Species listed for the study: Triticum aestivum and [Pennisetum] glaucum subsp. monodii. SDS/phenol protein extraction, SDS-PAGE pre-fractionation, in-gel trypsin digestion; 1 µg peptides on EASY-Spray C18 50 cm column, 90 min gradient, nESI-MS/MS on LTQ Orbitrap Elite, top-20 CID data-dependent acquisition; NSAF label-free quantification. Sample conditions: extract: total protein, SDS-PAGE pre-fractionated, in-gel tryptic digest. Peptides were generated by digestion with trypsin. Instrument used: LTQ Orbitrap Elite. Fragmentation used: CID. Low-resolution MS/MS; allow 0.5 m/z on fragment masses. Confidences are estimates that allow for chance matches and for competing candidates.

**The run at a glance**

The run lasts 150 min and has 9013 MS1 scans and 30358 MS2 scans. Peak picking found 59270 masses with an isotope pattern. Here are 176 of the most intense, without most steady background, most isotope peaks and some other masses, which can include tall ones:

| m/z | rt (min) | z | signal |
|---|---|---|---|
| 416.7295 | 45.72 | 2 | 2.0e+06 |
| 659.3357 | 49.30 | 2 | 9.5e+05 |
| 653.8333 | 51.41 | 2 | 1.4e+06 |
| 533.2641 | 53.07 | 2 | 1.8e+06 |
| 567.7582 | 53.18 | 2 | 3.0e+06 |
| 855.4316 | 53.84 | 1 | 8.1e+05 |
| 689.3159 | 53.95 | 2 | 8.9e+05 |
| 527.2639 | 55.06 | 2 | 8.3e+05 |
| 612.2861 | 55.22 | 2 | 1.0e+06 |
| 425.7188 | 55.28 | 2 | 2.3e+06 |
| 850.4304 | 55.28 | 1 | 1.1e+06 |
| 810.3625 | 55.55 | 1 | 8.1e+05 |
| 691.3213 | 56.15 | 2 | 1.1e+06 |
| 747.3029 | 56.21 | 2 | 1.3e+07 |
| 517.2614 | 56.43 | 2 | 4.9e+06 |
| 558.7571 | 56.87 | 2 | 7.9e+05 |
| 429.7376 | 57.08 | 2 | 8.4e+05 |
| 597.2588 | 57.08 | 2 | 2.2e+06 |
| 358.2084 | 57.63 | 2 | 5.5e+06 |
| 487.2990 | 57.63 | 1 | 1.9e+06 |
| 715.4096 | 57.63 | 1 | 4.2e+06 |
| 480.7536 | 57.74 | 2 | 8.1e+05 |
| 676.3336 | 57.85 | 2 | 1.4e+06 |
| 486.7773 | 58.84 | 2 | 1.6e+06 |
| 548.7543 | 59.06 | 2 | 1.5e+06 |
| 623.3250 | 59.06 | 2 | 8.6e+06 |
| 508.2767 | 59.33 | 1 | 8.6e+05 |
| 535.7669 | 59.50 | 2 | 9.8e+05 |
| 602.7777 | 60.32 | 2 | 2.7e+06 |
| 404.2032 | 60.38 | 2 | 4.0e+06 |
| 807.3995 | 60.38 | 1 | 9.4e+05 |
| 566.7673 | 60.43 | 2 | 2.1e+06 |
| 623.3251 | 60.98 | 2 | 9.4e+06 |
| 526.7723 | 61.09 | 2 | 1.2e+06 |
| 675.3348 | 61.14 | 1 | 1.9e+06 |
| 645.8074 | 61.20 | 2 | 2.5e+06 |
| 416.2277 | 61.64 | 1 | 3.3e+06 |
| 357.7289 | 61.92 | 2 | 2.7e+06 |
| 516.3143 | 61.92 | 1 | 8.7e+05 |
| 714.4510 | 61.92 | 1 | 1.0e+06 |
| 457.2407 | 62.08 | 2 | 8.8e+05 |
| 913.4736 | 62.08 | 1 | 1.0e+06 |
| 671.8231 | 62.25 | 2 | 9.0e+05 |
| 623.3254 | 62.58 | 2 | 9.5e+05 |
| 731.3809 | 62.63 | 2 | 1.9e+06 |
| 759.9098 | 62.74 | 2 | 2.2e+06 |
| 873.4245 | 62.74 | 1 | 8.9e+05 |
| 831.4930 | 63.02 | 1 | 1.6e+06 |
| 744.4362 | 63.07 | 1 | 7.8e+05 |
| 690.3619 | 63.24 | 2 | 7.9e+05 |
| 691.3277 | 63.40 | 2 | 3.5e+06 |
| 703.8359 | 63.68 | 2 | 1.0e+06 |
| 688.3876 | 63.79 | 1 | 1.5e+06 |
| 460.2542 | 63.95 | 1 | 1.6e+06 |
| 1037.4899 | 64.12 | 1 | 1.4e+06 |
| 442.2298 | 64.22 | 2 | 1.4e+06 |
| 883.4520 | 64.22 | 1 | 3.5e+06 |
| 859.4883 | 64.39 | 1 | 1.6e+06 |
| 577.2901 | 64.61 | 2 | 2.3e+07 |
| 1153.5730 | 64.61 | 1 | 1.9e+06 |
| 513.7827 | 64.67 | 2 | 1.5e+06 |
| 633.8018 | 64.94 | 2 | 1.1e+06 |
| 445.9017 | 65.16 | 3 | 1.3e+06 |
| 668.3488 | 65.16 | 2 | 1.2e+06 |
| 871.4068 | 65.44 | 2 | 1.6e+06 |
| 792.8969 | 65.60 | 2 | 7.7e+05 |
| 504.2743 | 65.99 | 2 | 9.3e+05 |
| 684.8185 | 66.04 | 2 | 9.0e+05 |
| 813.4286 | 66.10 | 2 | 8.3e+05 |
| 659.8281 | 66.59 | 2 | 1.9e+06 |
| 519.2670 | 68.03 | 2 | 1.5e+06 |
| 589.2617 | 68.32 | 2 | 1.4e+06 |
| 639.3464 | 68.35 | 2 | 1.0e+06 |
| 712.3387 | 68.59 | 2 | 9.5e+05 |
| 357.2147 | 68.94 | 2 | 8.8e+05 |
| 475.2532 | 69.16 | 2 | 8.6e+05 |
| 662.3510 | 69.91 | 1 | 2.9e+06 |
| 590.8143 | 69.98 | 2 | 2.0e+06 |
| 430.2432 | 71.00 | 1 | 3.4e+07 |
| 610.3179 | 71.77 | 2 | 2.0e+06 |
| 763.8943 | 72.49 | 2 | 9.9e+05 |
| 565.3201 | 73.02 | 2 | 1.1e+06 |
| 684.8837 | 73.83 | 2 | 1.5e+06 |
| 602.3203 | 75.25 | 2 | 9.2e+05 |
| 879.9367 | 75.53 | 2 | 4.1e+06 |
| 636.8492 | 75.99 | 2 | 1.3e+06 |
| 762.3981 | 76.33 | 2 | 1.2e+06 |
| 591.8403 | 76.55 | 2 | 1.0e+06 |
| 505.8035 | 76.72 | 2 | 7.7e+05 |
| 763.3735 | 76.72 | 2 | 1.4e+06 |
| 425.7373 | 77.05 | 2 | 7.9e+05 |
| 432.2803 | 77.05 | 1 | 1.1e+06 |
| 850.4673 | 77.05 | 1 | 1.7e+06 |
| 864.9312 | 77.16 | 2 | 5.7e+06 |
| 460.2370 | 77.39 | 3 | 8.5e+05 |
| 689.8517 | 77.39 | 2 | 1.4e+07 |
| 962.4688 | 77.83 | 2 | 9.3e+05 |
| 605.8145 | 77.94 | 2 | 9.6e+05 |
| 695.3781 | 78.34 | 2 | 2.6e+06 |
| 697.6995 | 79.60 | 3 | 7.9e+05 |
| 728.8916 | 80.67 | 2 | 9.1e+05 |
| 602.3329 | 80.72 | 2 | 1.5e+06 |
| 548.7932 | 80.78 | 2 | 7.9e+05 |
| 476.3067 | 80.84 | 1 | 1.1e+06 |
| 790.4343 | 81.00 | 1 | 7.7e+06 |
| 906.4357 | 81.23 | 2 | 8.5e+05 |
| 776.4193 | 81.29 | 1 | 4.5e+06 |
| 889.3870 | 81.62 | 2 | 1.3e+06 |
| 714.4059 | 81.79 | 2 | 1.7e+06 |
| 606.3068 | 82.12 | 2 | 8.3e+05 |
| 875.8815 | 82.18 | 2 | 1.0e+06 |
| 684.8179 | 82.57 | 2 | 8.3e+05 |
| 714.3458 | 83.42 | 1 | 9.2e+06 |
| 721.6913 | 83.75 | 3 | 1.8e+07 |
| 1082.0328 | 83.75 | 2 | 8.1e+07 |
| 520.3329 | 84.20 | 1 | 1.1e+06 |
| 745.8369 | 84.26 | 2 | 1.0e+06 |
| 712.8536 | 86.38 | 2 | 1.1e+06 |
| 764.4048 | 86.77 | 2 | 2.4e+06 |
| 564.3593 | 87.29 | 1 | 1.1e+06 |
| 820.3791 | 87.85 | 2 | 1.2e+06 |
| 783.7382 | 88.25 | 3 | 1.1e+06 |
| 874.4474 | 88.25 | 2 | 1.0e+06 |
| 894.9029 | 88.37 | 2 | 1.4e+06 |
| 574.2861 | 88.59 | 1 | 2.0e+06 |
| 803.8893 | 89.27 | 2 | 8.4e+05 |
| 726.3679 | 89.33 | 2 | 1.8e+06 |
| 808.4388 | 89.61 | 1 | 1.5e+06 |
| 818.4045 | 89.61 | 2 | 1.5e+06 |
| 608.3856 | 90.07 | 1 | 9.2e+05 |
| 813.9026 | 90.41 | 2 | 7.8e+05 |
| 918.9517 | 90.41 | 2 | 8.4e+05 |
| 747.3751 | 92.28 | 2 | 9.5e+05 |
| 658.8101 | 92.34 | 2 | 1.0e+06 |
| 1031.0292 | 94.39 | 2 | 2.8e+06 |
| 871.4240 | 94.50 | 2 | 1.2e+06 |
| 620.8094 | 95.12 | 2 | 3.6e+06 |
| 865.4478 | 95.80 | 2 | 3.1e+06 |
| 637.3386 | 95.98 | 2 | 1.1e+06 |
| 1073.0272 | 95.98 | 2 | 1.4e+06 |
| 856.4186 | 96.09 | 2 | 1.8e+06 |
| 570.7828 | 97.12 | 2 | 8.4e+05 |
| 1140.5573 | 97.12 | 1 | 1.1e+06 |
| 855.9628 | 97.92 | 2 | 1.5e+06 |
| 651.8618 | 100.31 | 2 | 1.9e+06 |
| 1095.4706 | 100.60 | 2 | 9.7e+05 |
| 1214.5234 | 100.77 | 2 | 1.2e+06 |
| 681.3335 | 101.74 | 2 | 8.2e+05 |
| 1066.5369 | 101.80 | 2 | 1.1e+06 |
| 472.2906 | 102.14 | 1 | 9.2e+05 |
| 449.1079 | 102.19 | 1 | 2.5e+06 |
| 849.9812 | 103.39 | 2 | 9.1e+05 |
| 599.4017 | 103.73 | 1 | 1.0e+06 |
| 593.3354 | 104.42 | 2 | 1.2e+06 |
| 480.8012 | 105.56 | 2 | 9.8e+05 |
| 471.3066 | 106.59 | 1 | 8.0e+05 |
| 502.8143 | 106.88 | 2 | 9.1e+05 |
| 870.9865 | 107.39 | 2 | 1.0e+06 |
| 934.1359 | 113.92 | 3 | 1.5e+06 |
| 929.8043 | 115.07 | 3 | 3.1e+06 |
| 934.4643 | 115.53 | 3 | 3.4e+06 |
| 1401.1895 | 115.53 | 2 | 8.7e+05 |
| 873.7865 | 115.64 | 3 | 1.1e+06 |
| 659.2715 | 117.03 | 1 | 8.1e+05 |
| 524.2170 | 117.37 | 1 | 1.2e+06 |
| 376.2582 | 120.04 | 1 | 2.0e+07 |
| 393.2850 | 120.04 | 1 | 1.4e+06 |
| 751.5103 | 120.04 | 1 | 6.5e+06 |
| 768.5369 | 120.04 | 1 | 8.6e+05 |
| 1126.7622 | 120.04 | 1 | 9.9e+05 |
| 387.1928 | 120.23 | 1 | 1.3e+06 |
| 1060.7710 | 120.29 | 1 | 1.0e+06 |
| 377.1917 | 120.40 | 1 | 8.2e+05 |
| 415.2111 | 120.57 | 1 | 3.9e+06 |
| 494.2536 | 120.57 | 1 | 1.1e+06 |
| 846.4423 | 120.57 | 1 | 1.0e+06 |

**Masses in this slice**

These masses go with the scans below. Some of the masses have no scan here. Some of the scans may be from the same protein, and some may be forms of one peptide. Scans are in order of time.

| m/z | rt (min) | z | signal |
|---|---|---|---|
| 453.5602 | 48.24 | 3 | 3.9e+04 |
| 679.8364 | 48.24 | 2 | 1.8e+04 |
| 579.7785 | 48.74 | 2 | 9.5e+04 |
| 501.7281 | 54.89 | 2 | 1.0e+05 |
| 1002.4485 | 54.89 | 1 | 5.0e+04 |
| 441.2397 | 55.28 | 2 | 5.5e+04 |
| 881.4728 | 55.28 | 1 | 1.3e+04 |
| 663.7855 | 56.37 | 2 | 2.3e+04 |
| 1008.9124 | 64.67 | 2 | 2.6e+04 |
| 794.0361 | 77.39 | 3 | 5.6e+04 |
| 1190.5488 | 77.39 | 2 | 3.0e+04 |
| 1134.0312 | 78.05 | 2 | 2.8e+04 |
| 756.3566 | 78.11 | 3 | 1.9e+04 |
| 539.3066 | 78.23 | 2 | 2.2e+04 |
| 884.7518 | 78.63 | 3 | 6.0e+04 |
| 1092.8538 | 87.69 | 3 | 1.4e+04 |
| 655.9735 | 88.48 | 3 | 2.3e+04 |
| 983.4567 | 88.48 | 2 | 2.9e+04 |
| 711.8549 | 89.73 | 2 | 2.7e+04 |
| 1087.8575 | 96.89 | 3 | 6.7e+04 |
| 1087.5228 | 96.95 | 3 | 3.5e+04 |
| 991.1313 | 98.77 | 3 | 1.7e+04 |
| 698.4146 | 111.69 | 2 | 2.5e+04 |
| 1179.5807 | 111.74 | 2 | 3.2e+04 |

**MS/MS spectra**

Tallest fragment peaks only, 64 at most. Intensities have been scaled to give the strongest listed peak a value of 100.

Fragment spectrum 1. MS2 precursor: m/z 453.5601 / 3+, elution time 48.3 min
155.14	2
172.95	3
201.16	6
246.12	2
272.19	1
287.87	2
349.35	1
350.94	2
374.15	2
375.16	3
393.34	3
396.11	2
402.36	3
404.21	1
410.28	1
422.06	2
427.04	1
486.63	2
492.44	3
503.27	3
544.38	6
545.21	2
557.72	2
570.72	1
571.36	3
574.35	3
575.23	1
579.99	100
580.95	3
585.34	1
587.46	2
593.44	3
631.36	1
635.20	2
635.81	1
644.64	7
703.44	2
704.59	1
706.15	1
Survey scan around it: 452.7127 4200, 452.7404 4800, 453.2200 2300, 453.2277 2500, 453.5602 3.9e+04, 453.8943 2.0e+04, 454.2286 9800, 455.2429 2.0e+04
Labelled peaks: b2 = 201.16 | y2 = 246.12 | y5^2 = 287.87 | y3 = 375.16 | b7^2 = 393.34 | y4 = 503.27 | y9^2 = 544.38 | y5 = 574.35 | y5 iso1 = 575.23 | y10^2 = 579.99 | y11^2 = 644.64 | y6 = 703.44
Top hit: AEADRLEAQEAR
ID confidence: 0.99
Protein: Small VCP/p97-interacting protein (LOC123119896, W5FMG1, Triticum aestivum)

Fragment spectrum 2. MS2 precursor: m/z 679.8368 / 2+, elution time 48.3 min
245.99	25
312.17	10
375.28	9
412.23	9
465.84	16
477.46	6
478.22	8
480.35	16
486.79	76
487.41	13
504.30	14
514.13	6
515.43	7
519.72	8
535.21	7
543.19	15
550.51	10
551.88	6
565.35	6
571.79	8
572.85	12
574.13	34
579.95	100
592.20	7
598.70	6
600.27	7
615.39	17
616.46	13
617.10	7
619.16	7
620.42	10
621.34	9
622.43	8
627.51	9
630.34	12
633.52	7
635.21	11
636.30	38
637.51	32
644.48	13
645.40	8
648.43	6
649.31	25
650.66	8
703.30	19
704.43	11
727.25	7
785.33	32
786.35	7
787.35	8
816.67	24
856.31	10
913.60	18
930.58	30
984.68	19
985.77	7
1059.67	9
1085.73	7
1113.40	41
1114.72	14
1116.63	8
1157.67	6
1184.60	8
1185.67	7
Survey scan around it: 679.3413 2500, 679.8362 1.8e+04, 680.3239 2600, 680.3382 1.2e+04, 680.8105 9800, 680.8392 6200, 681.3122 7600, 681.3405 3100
The same neutral mass as scan 1, in a different charge state and at about the same time. The peaks in common include scan 1's y2, y3, y5, y6, y10^2 and y11^2.
Labelled peaks: y2 = 245.99 | y3 = 375.28 | y8^2 = 486.79 | b5 = 543.19 | y5 = 574.13 | y10^2 = 579.95 | y11^2 = 644.48 | y6 = 703.30 | y6 iso1 = 704.43 | b7 = 785.33 | b7 iso1 = 786.35 | b8 = 856.31 | b10 = 1113.40 | b11 = 1184.60 | b11 iso1 = 1185.67
Top hit: AEADRLEAQEAR
ID confidence: 0.99
Protein: Small VCP/p97-interacting protein (LOC123119896, W5FMG1, Triticum aestivum)

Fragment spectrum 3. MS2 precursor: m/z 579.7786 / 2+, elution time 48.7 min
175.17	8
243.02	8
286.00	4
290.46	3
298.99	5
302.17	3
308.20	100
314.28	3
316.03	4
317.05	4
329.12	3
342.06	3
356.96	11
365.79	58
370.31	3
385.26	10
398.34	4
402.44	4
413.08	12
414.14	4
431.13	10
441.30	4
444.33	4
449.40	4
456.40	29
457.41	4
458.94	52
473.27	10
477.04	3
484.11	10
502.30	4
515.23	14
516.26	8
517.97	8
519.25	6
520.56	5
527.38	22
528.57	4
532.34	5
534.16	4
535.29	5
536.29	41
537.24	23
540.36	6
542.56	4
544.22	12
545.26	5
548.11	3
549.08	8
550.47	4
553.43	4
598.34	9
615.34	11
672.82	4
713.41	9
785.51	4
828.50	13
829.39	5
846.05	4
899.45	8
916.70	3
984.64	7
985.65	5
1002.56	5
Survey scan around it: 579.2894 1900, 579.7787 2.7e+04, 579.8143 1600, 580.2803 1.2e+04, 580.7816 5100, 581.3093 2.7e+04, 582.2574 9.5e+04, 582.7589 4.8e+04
Labelled peaks: y1 = 175.17 | b2 = 243.02 | a3 = 286.00 | y6^2 = 308.20 | y7-H2O^2 = 356.96 | y7^2 = 365.79 | y3-NH3 = 385.26 | y3 = 402.44 | y4-NH3 = 456.40 | y4-NH3 iso1 = 457.41 | y9^2 = 458.94 | y4 = 473.27 | y5-NH3 = 527.38 | y5-NH3 iso1 = 528.57 | b5 or y5 = 544.22 | y6-NH3 = 598.34 | y6 or b6 = 615.34 | y7-NH3 = 713.41 | b9 or y8-NH3 = 828.50 | y9-NH3 = 899.45 | b10 = 984.64 | b10 iso1 = 985.65
Top hit: (+42.01)-AEADDAAAARR
ID confidence: 0.99
Protein: AAA+ ATPase domain-containing protein (LOC123165042, A0A0C4BKL3, Triticum aestivum)

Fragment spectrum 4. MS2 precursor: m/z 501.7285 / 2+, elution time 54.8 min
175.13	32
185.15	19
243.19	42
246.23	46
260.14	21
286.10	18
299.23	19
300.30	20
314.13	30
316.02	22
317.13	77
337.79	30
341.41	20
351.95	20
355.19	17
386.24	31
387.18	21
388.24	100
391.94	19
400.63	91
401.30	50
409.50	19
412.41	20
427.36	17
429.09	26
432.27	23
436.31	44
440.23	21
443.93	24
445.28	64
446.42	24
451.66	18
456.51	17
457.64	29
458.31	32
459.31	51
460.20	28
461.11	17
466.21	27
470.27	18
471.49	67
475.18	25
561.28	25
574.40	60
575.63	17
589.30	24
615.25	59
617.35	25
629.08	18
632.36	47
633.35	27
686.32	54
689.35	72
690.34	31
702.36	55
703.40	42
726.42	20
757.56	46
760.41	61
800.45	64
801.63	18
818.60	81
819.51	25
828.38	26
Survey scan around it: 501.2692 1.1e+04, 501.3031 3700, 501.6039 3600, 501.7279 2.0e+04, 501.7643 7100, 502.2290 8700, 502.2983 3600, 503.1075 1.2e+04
Compared with scan 3, the neutral mass is about 156.10 Da lighter. Recurring here: scan 3's b2 and y1. Shifted by that mass: scan 3's b10 to 828.38 (b9 here), y3 to 246.23 (y2 here), y4 to 317.13 (y3 here).
Labelled peaks: y1 = 175.13 | b2 = 243.19 | y2 = 246.23 | a3 = 286.10 | y3-H2O = 299.23 | b3 = 314.13 | y3 = 317.13 | y4 = 388.24 | b4 = 429.09 | y9^2 = 445.28 | y5 = 459.31 | y6 = 574.40 | b6 = 615.25 | b7 = 686.32 | y7 = 689.35 | y7 iso1 = 690.34 | y8 = 760.41 | b9 = 828.38
Top hit: (+42.01)-AEADDAAAAR
ID confidence: 0.99
Protein: AAA+ ATPase domain-containing protein (LOC123165042, A0A0C4BKL3, Triticum aestivum)

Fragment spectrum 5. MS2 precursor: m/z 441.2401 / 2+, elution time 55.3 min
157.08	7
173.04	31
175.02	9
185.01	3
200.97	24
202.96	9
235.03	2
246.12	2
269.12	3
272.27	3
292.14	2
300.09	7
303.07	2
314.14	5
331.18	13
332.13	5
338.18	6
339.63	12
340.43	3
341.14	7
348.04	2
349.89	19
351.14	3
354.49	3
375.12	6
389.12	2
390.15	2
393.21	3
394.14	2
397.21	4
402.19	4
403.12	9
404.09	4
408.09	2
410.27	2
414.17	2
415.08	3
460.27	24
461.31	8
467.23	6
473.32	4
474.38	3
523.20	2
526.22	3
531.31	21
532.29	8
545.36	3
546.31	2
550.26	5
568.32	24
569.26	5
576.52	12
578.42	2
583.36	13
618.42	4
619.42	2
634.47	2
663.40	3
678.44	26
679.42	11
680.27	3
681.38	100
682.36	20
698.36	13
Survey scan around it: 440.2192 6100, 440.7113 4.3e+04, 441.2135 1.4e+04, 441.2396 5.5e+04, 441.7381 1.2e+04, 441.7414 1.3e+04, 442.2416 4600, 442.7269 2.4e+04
Labelled peaks: y1-H2O = 157.08 | a2 = 173.04 | y1 = 175.02 | b3 = 314.14 | y2 = 338.18 | b4-H2O = 397.21 | y3 = 467.23 | b5-H2O = 526.22 | y4-H2O = 550.26 | y4 = 568.32 | y4 iso1 = 569.26 | y5-H2O = 663.40 | y5 = 681.38 | y5 iso1 = 682.36
Top hit: TVITEYR
ID confidence: 0.99
Protein: AAA+ ATPase domain-containing protein (LOC123165042, A0A0C4BKL3, Triticum aestivum)

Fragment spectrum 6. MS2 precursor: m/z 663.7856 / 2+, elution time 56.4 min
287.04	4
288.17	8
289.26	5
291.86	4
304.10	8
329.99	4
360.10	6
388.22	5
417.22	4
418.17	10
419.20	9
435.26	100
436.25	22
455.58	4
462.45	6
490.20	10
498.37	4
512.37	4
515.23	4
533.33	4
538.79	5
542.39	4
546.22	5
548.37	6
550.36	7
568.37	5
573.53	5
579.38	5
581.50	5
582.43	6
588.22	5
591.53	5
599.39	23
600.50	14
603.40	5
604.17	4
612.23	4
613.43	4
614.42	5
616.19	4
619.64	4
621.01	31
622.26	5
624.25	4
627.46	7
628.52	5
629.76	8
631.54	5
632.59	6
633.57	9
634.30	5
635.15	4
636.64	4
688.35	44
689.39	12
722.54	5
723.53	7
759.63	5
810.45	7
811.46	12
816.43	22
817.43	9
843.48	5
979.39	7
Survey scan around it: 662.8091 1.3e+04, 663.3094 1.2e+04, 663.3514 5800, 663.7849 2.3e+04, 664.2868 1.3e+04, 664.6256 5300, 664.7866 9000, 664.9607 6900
Labelled peaks: y2 = 304.10 | y3 = 419.20 | y4 = 490.20 | y6 = 688.35 | y6 iso1 = 689.39 | y8 = 816.43 | y8 iso1 = 817.43 | y9 = 979.39
Top hit: MSEYGAPTADER
ID confidence: 0.99
Protein: 2-oxoglutarate-dependent dioxygenase DAO (A0A3B5Z4R8, Triticum aestivum)

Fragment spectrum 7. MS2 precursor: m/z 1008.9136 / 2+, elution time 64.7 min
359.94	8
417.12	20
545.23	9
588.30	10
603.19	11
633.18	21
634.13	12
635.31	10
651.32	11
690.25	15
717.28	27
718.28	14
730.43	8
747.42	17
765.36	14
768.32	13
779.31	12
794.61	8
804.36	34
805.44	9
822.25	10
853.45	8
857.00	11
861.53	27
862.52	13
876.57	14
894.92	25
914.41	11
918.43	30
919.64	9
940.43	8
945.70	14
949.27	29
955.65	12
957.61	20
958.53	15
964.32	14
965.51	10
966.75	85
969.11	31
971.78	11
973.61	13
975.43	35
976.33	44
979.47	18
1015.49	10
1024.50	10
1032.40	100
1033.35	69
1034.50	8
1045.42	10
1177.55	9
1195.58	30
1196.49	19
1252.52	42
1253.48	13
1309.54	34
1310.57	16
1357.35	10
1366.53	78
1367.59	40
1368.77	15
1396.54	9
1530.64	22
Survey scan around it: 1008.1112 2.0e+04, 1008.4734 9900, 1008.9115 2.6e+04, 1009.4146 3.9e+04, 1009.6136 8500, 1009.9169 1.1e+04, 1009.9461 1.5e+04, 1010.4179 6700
Labelled peaks: y4 = 417.12 | y5 = 603.19 | b8-H2O = 633.18 | b8 = 651.32 | b9-H2O = 690.25 | y7 = 717.28 | y7 iso1 = 718.28 | b10 or y17^2 = 765.36 | y8 = 804.36 | y8 iso1 = 805.44 | b11 = 822.25 | y10 = 918.43 | y11 = 975.43 | y12 = 1032.40 | y12 iso1 = 1033.35 | y13 = 1195.58 | y13 iso1 = 1196.49 | y14 = 1252.52 | y14 iso1 = 1253.48 | y15 = 1309.54 | y15 iso1 = 1310.57 | b18 = 1357.35 | y16 = 1366.53 | y16 iso1 = 1367.59 | b19-H2O = 1396.54
Top hit: GGDGSGGYGGGYGGGGSGGWGGQR
ID confidence: 0.99
Protein: a variant or close relative of Uncharacterized protein (A0A3B6PF71, Triticum aestivum)

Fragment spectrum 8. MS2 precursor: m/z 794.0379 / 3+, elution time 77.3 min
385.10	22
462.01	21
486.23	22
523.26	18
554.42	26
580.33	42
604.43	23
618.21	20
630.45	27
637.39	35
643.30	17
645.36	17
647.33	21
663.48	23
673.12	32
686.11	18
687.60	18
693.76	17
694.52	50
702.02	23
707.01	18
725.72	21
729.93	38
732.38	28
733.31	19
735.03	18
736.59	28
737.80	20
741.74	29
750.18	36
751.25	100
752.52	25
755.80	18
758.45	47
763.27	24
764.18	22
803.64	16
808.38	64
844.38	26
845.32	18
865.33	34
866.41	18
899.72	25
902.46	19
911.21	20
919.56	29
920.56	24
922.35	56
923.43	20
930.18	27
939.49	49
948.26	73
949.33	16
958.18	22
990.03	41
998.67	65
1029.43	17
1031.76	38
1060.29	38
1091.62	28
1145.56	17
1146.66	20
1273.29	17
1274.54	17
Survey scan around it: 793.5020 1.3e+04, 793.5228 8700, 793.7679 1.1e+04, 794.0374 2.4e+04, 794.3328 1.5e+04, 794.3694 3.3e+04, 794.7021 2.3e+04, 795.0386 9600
Labelled peaks: b4 = 385.10 | y12^2 = 462.01 | b5 = 486.23 | y5 = 523.26 | y15^2 = 554.42 | y6 = 580.33 | y16^2 = 618.21 | y7 = 637.39 | b15^2 or y8 = 694.52 | b16^2 = 729.93 | y18^2 = 741.74 | y9 = 751.25 | b17^2 = 758.45 | y10 = 808.38 | b20^2 = 844.38 | y11 = 865.33 | y11 iso1 = 866.41 | y22^2 = 919.56 | y12 = 922.35 | y12 iso1 = 923.43 | y23^2 = 948.26 | b24^2 = 958.18 | y24^2 = 998.67 | b25^2 = 1031.76 | b26^2 = 1060.29 | b12 = 1145.56
Top hit: AVDVTGPDGSFVQGGAGGGGGGGGFGSR
ID confidence: 0.99
Protein: Uncharacterized protein (A0A3B6PF71, Triticum aestivum)

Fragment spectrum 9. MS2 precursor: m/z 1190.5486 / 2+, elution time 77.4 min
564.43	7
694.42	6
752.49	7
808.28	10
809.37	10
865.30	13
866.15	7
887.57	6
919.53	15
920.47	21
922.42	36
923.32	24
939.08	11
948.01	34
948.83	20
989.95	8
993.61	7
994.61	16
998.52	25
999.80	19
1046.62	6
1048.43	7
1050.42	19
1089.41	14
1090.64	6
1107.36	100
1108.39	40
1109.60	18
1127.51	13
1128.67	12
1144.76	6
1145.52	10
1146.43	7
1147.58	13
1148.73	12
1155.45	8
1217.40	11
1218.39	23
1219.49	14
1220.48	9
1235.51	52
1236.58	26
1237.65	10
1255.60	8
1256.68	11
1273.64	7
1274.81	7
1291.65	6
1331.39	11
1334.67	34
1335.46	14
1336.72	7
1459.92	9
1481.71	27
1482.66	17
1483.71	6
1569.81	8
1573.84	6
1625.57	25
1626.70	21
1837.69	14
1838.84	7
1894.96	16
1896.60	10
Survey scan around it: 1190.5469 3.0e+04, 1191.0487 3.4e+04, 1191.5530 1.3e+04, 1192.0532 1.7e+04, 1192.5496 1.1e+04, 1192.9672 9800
Same neutral mass as scan 8, in a different charge state and at about the same time. Shared peaks include that scan's b12, y10, y11, y12, y22^2, y23^2 and y24^2.
Labelled peaks: y8 = 694.42 | y10 = 808.28 | y11 = 865.30 | y11 iso1 = 866.15 | y22^2 = 919.53 | y12 = 922.42 | y12 iso1 = 923.32 | y23-H2O^2 = 939.08 | y23^2 = 948.01 | y13 = 993.61 | y24^2 = 998.52 | b11 = 1046.62 | y14 = 1050.42 | y15-H2O = 1089.41 | y15 = 1107.36 | y15 iso1 = 1108.39 | b12-H2O = 1127.51 | b12 = 1145.52 | b12 iso1 = 1146.43 | y16-H2O = 1217.40 | y16 = 1235.51 | y16 iso1 = 1236.58 | b13-H2O = 1255.60 | b13-NH3 = 1256.68 | b13 = 1273.64 | b13 iso1 = 1274.81 | y17 = 1334.67 | y18 = 1481.71 | y18 iso1 = 1482.66 | y20 = 1625.57 | y20 iso1 = 1626.70 | y22 = 1837.69 | y22 iso1 = 1838.84 | y23 = 1894.96
Top hit: AVDVTGPDGSFVQGGAGGGGGGGGFGSR
ID confidence: 0.99
Protein: Uncharacterized protein (A0A3B6PF71, Triticum aestivum)

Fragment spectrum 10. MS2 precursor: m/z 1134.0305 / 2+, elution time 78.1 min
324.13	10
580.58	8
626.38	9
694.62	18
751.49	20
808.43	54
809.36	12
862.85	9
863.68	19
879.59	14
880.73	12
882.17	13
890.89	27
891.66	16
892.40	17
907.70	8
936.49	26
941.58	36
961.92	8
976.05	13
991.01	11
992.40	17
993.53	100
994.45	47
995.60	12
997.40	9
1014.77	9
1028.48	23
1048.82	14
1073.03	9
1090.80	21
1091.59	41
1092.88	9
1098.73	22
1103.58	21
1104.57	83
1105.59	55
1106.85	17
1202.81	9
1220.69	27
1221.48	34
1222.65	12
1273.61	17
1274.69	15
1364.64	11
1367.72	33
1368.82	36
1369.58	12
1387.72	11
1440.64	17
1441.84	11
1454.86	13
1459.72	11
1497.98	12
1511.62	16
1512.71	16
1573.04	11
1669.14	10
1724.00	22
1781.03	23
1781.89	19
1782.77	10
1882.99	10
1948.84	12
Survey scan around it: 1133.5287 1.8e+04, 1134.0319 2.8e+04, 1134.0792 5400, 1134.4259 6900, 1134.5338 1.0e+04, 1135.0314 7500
Labelled peaks: y9 = 751.49 | y10 = 808.43 | y10 iso1 = 809.36 | y11 = 879.59 | y21-H2O^2 = 882.17 | y12 = 936.49 | y22^2 = 941.58 | y23^2 = 991.01 | y13 = 993.53 | y13 iso1 = 994.45 | b11-H2O = 1028.48 | y24^2 = 1048.82 | y14-H2O = 1103.58 | y14-NH3 = 1104.57 | y14-NH3 iso1 = 1105.59 | y15 = 1220.69 | b13 = 1273.61 | b13 iso1 = 1274.69 | y16 = 1367.72 | b15 = 1387.72 | y17 = 1454.86 | y20 = 1724.00 | y21 = 1781.03 | y21 iso1 = 1781.89
Top hit: AVDVTGPDGSFVQGGAGGGGGGFGSR at M+1
ID confidence: 0.99
Protein: a variant or close relative of Uncharacterized protein (A0A3B6PF71, Triticum aestivum)

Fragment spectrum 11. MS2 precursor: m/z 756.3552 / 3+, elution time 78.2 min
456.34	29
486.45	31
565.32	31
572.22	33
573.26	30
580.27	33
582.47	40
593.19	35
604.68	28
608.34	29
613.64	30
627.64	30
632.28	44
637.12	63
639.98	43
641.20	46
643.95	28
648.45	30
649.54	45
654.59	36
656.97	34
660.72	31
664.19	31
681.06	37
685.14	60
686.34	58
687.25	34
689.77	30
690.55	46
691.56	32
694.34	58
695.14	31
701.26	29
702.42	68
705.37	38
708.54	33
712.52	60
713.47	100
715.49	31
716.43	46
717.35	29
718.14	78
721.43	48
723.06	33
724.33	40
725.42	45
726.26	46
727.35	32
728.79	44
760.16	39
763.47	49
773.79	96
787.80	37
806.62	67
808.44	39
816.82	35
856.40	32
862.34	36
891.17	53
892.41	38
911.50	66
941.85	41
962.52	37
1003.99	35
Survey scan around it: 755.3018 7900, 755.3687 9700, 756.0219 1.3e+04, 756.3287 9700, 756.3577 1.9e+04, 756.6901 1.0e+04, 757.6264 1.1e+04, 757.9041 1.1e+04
Labelled peaks: y6 = 580.27 | y7 = 637.12 | b15^2 or y8 = 694.34 | y20^2 = 862.34
Top hit: AVDVTGPDGSFVQGGAGGGGGGFGSR at M+1
ID confidence: 0.75
Not ruled out: another sequence or form (0.25)
Protein: a variant or close relative of Uncharacterized protein (A0A3B6PF71, Triticum aestivum), if the peptide is right

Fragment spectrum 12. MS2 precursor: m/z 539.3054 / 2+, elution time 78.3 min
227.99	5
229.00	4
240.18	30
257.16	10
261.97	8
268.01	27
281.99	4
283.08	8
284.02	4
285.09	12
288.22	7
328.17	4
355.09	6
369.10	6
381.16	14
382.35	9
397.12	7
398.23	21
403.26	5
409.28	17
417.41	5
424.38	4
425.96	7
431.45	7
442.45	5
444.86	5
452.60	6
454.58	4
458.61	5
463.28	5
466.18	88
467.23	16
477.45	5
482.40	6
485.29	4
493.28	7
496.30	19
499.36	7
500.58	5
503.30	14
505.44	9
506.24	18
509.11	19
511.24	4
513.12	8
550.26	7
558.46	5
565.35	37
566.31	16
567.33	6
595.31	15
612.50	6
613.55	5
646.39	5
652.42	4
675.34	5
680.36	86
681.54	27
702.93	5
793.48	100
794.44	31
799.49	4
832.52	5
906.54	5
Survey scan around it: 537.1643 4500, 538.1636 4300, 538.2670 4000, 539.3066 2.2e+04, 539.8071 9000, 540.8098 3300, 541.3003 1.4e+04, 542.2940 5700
Labelled peaks: a2 = 257.16 | y2 = 261.97 | b2-NH3 = 268.01 | b2 = 285.09 | b3-NH3 = 381.16 | b3 = 398.23 | y3 = 409.28 | y4 = 466.18 | y4 iso1 = 467.23 | b4-NH3 = 496.30 | b4 = 513.12 | y5 = 565.35 | y5 iso1 = 566.31 | b5-NH3 = 595.31 | b5 = 612.50 | b6-NH3 = 652.42 | y6 = 680.36 | y6 iso1 = 681.54 | y7 = 793.48 | y7 iso1 = 794.44 | b7-NH3 = 799.49 | y8 = 906.54
Top hit: K(+43.01)LIDVGFSR
ID confidence: 0.90
Protein: Glycylpeptide N-tetradecanoyltransferase (LOC123070390, A0A9R1FKK2, Triticum aestivum)

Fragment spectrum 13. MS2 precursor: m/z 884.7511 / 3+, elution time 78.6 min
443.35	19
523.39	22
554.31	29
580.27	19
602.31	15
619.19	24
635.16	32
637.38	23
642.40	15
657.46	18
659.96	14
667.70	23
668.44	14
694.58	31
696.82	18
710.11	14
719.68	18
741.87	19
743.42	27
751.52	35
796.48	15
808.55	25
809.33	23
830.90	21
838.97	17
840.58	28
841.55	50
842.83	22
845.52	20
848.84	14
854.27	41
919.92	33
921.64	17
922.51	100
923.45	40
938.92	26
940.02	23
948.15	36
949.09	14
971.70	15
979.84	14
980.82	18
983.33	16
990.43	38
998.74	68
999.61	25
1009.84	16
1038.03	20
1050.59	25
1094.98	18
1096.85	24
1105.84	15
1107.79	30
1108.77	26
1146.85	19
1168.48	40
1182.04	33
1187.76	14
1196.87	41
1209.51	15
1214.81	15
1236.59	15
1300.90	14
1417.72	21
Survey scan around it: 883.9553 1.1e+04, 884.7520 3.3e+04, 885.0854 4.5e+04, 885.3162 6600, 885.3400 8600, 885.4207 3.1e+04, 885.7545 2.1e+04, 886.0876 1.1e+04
Compared with scan 8, the neutral mass is about 272.14 Da heavier. Recurring here: scan 8's y5, y7, y9, y10, y12, y15^2, y23^2 and y24^2. Moved by the same mass: that scan's b4 to 657.46 (b6 here), b12 to 1417.72 (b14 here).
Labelled peaks: b4 = 443.35 | y5 = 523.39 | y15^2 = 554.31 | y7 = 637.38 | b6 = 657.46 | b13^2 = 659.96 | y8 = 694.58 | y9 = 751.52 | y10 = 808.55 | b17^2 = 830.90 | y12 = 922.51 | y12 iso1 = 923.45 | y23^2 = 948.15 | y24^2 = 998.74 | y14 = 1050.59 | y26^2 = 1105.84 | y15 = 1107.79 | y15 iso1 = 1108.77 | b14 = 1417.72
Top hit: TK(+43.01)AVDVTGPDGSFVQGGAGGGGGGGGFGSR
ID confidence: 0.55
Not ruled out: (+43.01)-TKAVDVTGPDGSFVQGGAGGGGGGGGFGSR (0.20); another sequence or form (0.25)
Protein: Uncharacterized protein (A0A3B6PF71, Triticum aestivum), if the peptide is right

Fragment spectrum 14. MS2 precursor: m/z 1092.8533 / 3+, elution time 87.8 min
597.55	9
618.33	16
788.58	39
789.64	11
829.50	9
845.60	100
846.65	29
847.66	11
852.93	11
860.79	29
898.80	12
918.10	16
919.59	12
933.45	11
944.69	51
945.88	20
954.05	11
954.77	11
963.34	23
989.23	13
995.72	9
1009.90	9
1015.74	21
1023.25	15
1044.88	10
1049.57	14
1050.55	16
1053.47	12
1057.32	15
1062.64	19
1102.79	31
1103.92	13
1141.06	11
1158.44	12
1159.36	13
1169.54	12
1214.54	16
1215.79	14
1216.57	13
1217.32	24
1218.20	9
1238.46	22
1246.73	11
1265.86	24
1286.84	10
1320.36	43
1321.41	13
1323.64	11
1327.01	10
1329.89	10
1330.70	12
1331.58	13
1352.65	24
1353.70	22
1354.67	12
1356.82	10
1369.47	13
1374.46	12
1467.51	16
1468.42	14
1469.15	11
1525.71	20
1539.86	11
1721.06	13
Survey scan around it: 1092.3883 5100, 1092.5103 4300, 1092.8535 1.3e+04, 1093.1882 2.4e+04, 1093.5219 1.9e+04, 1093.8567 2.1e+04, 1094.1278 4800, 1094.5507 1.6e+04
Labelled peaks: y5 = 618.33 | y7 = 788.58 | y7 iso1 = 789.64 | y8 = 845.60 | y8 iso1 = 846.65 | y17^2 = 860.79 | y18^2 = 918.10 | y9 = 944.69 | y9 iso1 = 945.88 | b17-H2O^2 = 954.05 | b17^2 = 963.34 | y10 = 1015.74 | y11 = 1102.79 | y11 iso1 = 1103.92 | y23^2 = 1238.46 | y12 = 1265.86 | y25^2 = 1369.47 | y27^2 = 1467.51 | b13-H2O = 1539.86
Top hit: EVDPVVYNM(+15.99)LHEDPGNVSYSAVGGLSDQIR
ID confidence: 0.90
Protein: AAA+ ATPase domain-containing protein (LOC123165042, A0A0C4BKL3, Triticum aestivum)

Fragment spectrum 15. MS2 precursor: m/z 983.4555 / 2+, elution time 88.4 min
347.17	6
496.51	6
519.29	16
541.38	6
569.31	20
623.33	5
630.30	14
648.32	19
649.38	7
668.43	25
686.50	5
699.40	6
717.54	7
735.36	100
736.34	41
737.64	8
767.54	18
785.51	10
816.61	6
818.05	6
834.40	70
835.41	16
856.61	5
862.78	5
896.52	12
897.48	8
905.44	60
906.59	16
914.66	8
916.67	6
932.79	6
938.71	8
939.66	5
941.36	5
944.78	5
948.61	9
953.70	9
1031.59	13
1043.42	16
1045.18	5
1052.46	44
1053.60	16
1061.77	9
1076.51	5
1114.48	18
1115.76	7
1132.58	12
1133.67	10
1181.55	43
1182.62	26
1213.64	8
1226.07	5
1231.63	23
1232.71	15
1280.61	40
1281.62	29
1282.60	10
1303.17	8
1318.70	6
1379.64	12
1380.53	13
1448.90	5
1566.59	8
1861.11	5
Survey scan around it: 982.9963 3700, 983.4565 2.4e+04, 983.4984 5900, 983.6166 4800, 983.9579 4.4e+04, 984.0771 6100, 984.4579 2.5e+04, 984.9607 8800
Labelled peaks: y3 = 347.17 | y5 = 519.29 | b6-H2O = 569.31 | y6-H2O = 630.30 | y6 = 648.32 | y6 iso1 = 649.38 | b7-H2O = 668.43 | b7 = 686.50 | y7 = 735.36 | y7 iso1 = 736.34 | b8-H2O = 767.54 | b8 = 785.51 | y8 = 834.40 | y8 iso1 = 835.41 | b9-H2O = 896.52 | y9 = 905.44 | y9 iso1 = 906.59 | b9 = 914.66 | y10 = 1052.46 | y10 iso1 = 1053.60 | b11 = 1132.58 | b11 iso1 = 1133.67 | y11 = 1181.55 | y11 iso1 = 1182.62 | b12-H2O = 1213.64 | b12 = 1231.63 | b12 iso1 = 1232.71 | y12 = 1280.61 | y12 iso1 = 1281.62 | b13 = 1318.70 | y13 = 1379.64
Top hit: SLAEGEVVEFAVSEGDDGR
ID confidence: 0.99
Protein: Uncharacterized protein (A0A3B6PF71, Triticum aestivum)

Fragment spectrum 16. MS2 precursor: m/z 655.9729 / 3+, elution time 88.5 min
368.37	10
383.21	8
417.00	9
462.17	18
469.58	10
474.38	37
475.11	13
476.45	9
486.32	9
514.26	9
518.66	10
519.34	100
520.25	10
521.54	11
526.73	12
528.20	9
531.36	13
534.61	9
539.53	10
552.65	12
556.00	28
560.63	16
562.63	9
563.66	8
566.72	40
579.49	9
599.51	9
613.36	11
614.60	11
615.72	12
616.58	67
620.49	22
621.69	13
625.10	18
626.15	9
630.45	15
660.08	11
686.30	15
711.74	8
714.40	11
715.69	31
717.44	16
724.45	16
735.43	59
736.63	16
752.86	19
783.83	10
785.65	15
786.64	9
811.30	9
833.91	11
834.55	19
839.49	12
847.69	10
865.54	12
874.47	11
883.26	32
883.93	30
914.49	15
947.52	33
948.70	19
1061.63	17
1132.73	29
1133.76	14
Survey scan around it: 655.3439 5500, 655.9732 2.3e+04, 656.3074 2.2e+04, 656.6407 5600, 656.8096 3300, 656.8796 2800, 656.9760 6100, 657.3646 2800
The same neutral mass as scan 15, in a different charge state and at about the same time. The peaks in common include that scan's b7, b8, b9, b11, y5, y7 and y8.
Labelled peaks: b4-H2O = 383.21 | y4 = 462.17 | y5 = 519.34 | y5 iso1 = 520.25 | b10^2 = 531.36 | b11^2 = 566.72 | b12^2 = 616.58 | b13^2 = 660.08 | b7 = 686.30 | b14-H2O^2 = 715.69 | b14^2 = 724.45 | y7 = 735.43 | b8 = 785.65 | b8 iso1 = 786.64 | y8 = 834.55 | y17^2 = 883.26 | b9 = 914.49 | b10 = 1061.63 | b11 = 1132.73 | b11 iso1 = 1133.76
Top hit: SLAEGEVVEFAVSEGDDGR
ID confidence: 0.99
Protein: Uncharacterized protein (A0A3B6PF71, Triticum aestivum)

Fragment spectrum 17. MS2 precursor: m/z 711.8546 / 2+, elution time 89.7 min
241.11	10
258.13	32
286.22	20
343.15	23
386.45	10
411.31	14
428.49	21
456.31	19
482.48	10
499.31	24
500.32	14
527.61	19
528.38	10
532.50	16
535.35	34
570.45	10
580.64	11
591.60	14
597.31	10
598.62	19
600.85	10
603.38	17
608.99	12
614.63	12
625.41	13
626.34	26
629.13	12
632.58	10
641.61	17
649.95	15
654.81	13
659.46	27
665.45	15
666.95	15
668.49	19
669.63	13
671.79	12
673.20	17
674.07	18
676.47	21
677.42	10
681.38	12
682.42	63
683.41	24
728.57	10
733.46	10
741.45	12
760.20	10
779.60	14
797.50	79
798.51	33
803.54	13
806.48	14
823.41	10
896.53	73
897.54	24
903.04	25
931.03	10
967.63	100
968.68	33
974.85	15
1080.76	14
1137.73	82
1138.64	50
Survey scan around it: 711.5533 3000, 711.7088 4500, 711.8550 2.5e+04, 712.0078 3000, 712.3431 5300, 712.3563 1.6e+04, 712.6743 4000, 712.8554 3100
Labelled peaks: a2 = 258.13 | b2 = 286.22 | b3 = 343.15 | b4 = 456.31 | a5 = 499.31 | y5 = 535.35 | b6 = 626.34 | y6 = 682.42 | y6 iso1 = 683.41 | b7 = 741.45 | y7 = 797.50 | y7 iso1 = 798.51 | y8 = 896.53 | y8 iso1 = 897.54 | y9 = 967.63 | y9 iso1 = 968.68 | y10 = 1080.76 | y11 = 1137.73 | y11 iso1 = 1138.64
Top hit: WVGLAVDFSEGSR
ID confidence: 0.99
Protein: UspA domain-containing protein (CFC21_005907, A0A9R1DAN1, Triticum aestivum)

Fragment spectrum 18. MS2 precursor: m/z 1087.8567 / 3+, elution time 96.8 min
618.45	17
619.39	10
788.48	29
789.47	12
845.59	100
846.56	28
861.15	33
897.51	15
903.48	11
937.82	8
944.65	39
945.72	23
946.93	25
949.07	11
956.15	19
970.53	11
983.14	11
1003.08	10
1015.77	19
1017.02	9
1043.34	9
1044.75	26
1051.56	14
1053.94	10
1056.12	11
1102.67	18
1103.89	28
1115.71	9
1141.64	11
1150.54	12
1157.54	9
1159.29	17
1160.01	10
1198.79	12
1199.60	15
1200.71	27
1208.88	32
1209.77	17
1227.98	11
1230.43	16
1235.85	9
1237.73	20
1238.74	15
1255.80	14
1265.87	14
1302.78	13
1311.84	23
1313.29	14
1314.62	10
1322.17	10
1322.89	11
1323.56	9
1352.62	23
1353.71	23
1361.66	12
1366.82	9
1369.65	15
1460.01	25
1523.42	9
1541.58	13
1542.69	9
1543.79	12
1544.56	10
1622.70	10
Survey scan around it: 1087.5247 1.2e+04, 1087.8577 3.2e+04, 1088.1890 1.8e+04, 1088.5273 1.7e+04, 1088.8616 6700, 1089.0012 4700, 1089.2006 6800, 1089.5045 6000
Against scan 14, this peptide measures about 14.99 Da lighter. The peaks in common include that scan's y5, y7, y8, y9, y10, y11, y12 and y17^2. Moved by the same mass, divided by the ion's charge: scan 14's y25^2 to 1361.66, y27^2 to 1460.01.
Labelled peaks: y5 = 618.45 | y7 = 788.48 | y7 iso1 = 789.47 | y8 = 845.59 | y8 iso1 = 846.56 | y17^2 = 861.15 | y9 = 944.65 | y9 iso1 = 945.72 | y19^2 = 983.14 | y10 = 1015.77 | y20^2 = 1051.56 | y11 = 1102.67 | b22^2 = 1208.88 | b23^2 = 1237.73 | y12 = 1265.87 | b25^2 = 1322.89 | y25^2 = 1361.66 | y27^2 = 1460.01
Top hit: EVDPVVYNMLHEDPGN(+0.98)VSYSAVGGLSDQIR
ID confidence: 0.70
Not ruled out: EVDPVVYNMLHEDPGNVSYSAVGGLSDQIR at M+1 (0.10); another sequence or form (0.20)
Protein: AAA+ ATPase domain-containing protein (LOC123165042, A0A0C4BKL3, Triticum aestivum), if the peptide is right

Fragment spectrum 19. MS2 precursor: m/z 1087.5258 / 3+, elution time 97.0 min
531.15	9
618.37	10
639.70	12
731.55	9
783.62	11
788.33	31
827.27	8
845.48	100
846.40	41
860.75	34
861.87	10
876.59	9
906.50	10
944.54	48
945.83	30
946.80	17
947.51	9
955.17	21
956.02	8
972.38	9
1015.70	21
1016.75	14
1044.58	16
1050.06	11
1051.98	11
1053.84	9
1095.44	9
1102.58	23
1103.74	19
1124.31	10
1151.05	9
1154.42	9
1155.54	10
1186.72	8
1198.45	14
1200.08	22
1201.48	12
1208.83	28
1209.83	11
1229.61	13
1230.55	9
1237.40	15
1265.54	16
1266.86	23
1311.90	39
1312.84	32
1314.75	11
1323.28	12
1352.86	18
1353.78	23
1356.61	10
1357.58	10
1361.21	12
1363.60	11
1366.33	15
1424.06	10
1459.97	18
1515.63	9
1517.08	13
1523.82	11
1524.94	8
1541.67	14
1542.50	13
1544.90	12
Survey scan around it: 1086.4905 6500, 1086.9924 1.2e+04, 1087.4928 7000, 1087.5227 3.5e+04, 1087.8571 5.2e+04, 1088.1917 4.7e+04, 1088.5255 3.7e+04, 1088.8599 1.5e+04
Relative to scan 14, this peptide measures about 15.98 Da lighter. Recurring here: that scan's y5, y7, y8, y9, y10, y11 and y17^2. Shifted by that mass, divided by the ion's charge: that scan's b17^2 to 955.17, y25^2 to 1361.21.
Labelled peaks: y4 = 531.15 | y5 = 618.37 | y6 = 731.55 | y15^2 = 783.62 | y7 = 788.33 | y8 = 845.48 | y8 iso1 = 846.40 | y17^2 = 860.75 | y9 = 944.54 | b17-H2O^2 = 945.83 | b17^2 = 955.17 | y10 = 1015.70 | y10 iso1 = 1016.75 | y11 = 1102.58 | y11 iso1 = 1103.74 | b22^2 = 1208.83 | b23^2 = 1237.40 | y12 or b24^2 = 1265.54 | y24^2 = 1311.90 | y13 or y25-NH3^2 = 1352.86 | y25^2 = 1361.21 | y28^2 = 1517.08 | b13 = 1541.67 | b13 iso1 = 1542.50
Top hit: EVDPVVYNMLHEDPGNVSYSAVGGLSDQIR
ID confidence: 0.99
Protein: AAA+ ATPase domain-containing protein (LOC123165042, A0A0C4BKL3, Triticum aestivum)

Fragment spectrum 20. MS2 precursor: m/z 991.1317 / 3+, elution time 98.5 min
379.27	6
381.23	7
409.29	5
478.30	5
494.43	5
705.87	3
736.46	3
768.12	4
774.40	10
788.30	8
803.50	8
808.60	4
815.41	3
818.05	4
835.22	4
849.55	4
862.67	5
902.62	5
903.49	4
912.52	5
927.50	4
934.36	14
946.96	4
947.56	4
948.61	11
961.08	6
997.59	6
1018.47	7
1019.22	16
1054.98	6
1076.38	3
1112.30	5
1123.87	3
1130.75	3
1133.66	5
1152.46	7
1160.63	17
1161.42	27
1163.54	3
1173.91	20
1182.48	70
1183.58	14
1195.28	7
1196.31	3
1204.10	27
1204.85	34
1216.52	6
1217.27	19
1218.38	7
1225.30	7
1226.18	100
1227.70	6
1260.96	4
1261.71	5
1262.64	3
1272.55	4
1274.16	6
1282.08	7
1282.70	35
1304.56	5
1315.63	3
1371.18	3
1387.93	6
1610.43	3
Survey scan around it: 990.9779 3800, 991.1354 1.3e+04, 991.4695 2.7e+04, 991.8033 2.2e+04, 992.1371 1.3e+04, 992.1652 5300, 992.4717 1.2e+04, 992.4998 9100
Labelled peaks: y3 = 379.27 | b4 = 409.29 | y6 = 736.46 | y13^2 = 768.12 | y21^3 = 788.30 | y7 = 849.55 | y21-NH3^2 = 1173.91 | y21^2 = 1182.48 | b22^2 = 1204.10 | y23^2 = 1282.08
Top hit: GFGFISPDDGSEDLFVHQSSIK(+43.01)ADGFR
ID confidence: 0.85
Not ruled out: another sequence or form (0.15)
Protein: Uncharacterized protein (A0A3B6PF71, Triticum aestivum)

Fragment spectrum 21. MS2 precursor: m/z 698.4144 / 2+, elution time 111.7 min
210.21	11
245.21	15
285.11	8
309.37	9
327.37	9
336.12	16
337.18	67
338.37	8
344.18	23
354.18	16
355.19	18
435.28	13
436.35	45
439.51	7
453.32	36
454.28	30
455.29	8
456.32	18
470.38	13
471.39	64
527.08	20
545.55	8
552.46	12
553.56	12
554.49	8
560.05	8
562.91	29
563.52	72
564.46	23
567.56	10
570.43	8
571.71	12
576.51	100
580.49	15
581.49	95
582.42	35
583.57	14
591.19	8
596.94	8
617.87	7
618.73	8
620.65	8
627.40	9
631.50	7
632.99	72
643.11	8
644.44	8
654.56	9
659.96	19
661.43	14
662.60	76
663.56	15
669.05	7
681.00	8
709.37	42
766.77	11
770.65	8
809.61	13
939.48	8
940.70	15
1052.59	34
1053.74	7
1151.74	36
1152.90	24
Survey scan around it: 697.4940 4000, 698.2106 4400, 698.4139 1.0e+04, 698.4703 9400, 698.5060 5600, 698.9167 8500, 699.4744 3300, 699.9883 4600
Labelled peaks: y2 = 245.21 | y3 = 344.18 | b4 = 456.32 | b9^2 = 470.38 | b11^2 = 576.51 | y6 = 627.40 | b12^2 = 632.99 | b9 = 939.48 | y9 = 940.70 | b10 = 1052.59 | b10 iso1 = 1053.74 | b11 = 1151.74 | b11 iso1 = 1152.90
Top hit: (+43.01)-NGIKPSELGLVLL
ID confidence: 0.65
Not ruled out: another sequence or form (0.35)
Protein: Glycylpeptide N-tetradecanoyltransferase (LOC123070390, A0A9R1FKK2, Triticum aestivum), if the peptide is right

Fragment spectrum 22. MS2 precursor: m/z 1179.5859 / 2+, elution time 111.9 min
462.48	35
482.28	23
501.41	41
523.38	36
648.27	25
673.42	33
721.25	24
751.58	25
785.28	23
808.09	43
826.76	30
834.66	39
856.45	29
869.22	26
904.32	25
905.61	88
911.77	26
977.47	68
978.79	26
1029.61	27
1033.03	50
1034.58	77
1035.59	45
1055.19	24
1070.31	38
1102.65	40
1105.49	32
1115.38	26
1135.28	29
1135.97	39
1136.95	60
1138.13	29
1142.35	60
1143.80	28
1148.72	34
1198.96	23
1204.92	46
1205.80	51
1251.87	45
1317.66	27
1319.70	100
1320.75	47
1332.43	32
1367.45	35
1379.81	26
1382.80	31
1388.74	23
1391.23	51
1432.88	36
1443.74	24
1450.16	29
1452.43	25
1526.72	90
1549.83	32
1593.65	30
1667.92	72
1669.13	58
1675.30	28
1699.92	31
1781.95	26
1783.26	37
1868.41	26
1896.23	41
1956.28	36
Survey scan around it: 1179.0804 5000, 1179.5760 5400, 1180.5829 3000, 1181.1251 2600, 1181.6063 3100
Labelled peaks: -
Top hit: unassigned

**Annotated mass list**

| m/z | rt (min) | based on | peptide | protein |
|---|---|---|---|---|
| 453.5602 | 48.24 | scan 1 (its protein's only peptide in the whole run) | AEADRLEAQEAR | Small VCP/p97-interacting protein (W5FMG1) (rests on one peptide) |
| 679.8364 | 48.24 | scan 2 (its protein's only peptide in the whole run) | AEADRLEAQEAR | Small VCP/p97-interacting protein (W5FMG1) (rests on one peptide) |
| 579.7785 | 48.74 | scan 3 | (+42.01)-AEADDAAAARR | AAA+ ATPase domain-containing protein (A0A0C4BKL3) |
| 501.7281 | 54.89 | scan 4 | (+42.01)-AEADDAAAAR | AAA+ ATPase domain-containing protein (A0A0C4BKL3) |
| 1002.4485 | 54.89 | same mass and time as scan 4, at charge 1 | (+42.01)-AEADDAAAAR | AAA+ ATPase domain-containing protein (A0A0C4BKL3) |
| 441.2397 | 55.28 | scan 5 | TVITEYR | AAA+ ATPase domain-containing protein (A0A0C4BKL3) |
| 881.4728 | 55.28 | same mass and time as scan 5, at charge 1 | TVITEYR | AAA+ ATPase domain-containing protein (A0A0C4BKL3) |
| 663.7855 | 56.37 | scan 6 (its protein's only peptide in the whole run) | MSEYGAPTADER | 2-oxoglutarate-dependent dioxygenase DAO (A0A3B5Z4R8) (rests on one peptide) |
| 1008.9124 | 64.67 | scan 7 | GGDGSGGYGGGYGGGGSGGWGGQR | a variant or close relative of Uncharacterized protein (A0A3B6PF71) |
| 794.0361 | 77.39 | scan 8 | AVDVTGPDGSFVQGGAGGGGGGGGFGSR | Uncharacterized protein (A0A3B6PF71) |
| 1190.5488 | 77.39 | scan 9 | AVDVTGPDGSFVQGGAGGGGGGGGFGSR | Uncharacterized protein (A0A3B6PF71) |
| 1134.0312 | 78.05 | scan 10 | AVDVTGPDGSFVQGGAGGGGGGFGSR at M+1 | a variant or close relative of Uncharacterized protein (A0A3B6PF71) |
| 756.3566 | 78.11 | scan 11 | AVDVTGPDGSFVQGGAGGGGGGFGSR at M+1 (uncertain) | a variant or close relative of Uncharacterized protein (A0A3B6PF71), if the peptide is right |
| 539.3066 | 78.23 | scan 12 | K(+43.01)LIDVGFSR | Glycylpeptide N-tetradecanoyltransferase (A0A9R1FKK2) |
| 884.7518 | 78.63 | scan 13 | TK(+43.01)AVDVTGPDGSFVQGGAGGGGGGGGFGSR (uncertain) | Uncharacterized protein (A0A3B6PF71), if the peptide is right |
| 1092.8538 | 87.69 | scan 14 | EVDPVVYNM(+15.99)LHEDPGNVSYSAVGGLSDQIR | AAA+ ATPase domain-containing protein (A0A0C4BKL3) |
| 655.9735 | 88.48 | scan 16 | SLAEGEVVEFAVSEGDDGR | Uncharacterized protein (A0A3B6PF71) |
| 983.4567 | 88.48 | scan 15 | SLAEGEVVEFAVSEGDDGR | Uncharacterized protein (A0A3B6PF71) |
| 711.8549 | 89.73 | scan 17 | WVGLAVDFSEGSR | UspA domain-containing protein (A0A9R1DAN1) |
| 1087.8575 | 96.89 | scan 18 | EVDPVVYNMLHEDPGN(+0.98)VSYSAVGGLSDQIR (uncertain) | AAA+ ATPase domain-containing protein (A0A0C4BKL3), if the peptide is right |
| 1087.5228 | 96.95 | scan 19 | EVDPVVYNMLHEDPGNVSYSAVGGLSDQIR | AAA+ ATPase domain-containing protein (A0A0C4BKL3) |
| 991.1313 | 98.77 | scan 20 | GFGFISPDDGSEDLFVHQSSIK(+43.01)ADGFR | Uncharacterized protein (A0A3B6PF71) |
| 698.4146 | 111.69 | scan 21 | (+43.01)-NGIKPSELGLVLL (uncertain) | Glycylpeptide N-tetradecanoyltransferase (A0A9R1FKK2), if the peptide is right |
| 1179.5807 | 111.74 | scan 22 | unknown | - |

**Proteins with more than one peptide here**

- Scans 3, 4, 5, 14 and 19: 4 peptides of AAA+ ATPase domain-containing protein (LOC123165042, A0A0C4BKL3, Triticum aestivum). These scans cover residues 2-12, 14-20 and 121-150 of its 400 residues. Scan 18 may belong here too.
- Scans 7, 8, 9, 10, 15, 16 and 20: 5 peptides of Uncharacterized protein (A0A3B6PF71, Triticum aestivum) or of its close relatives. Scans 11 and 13 may belong here too.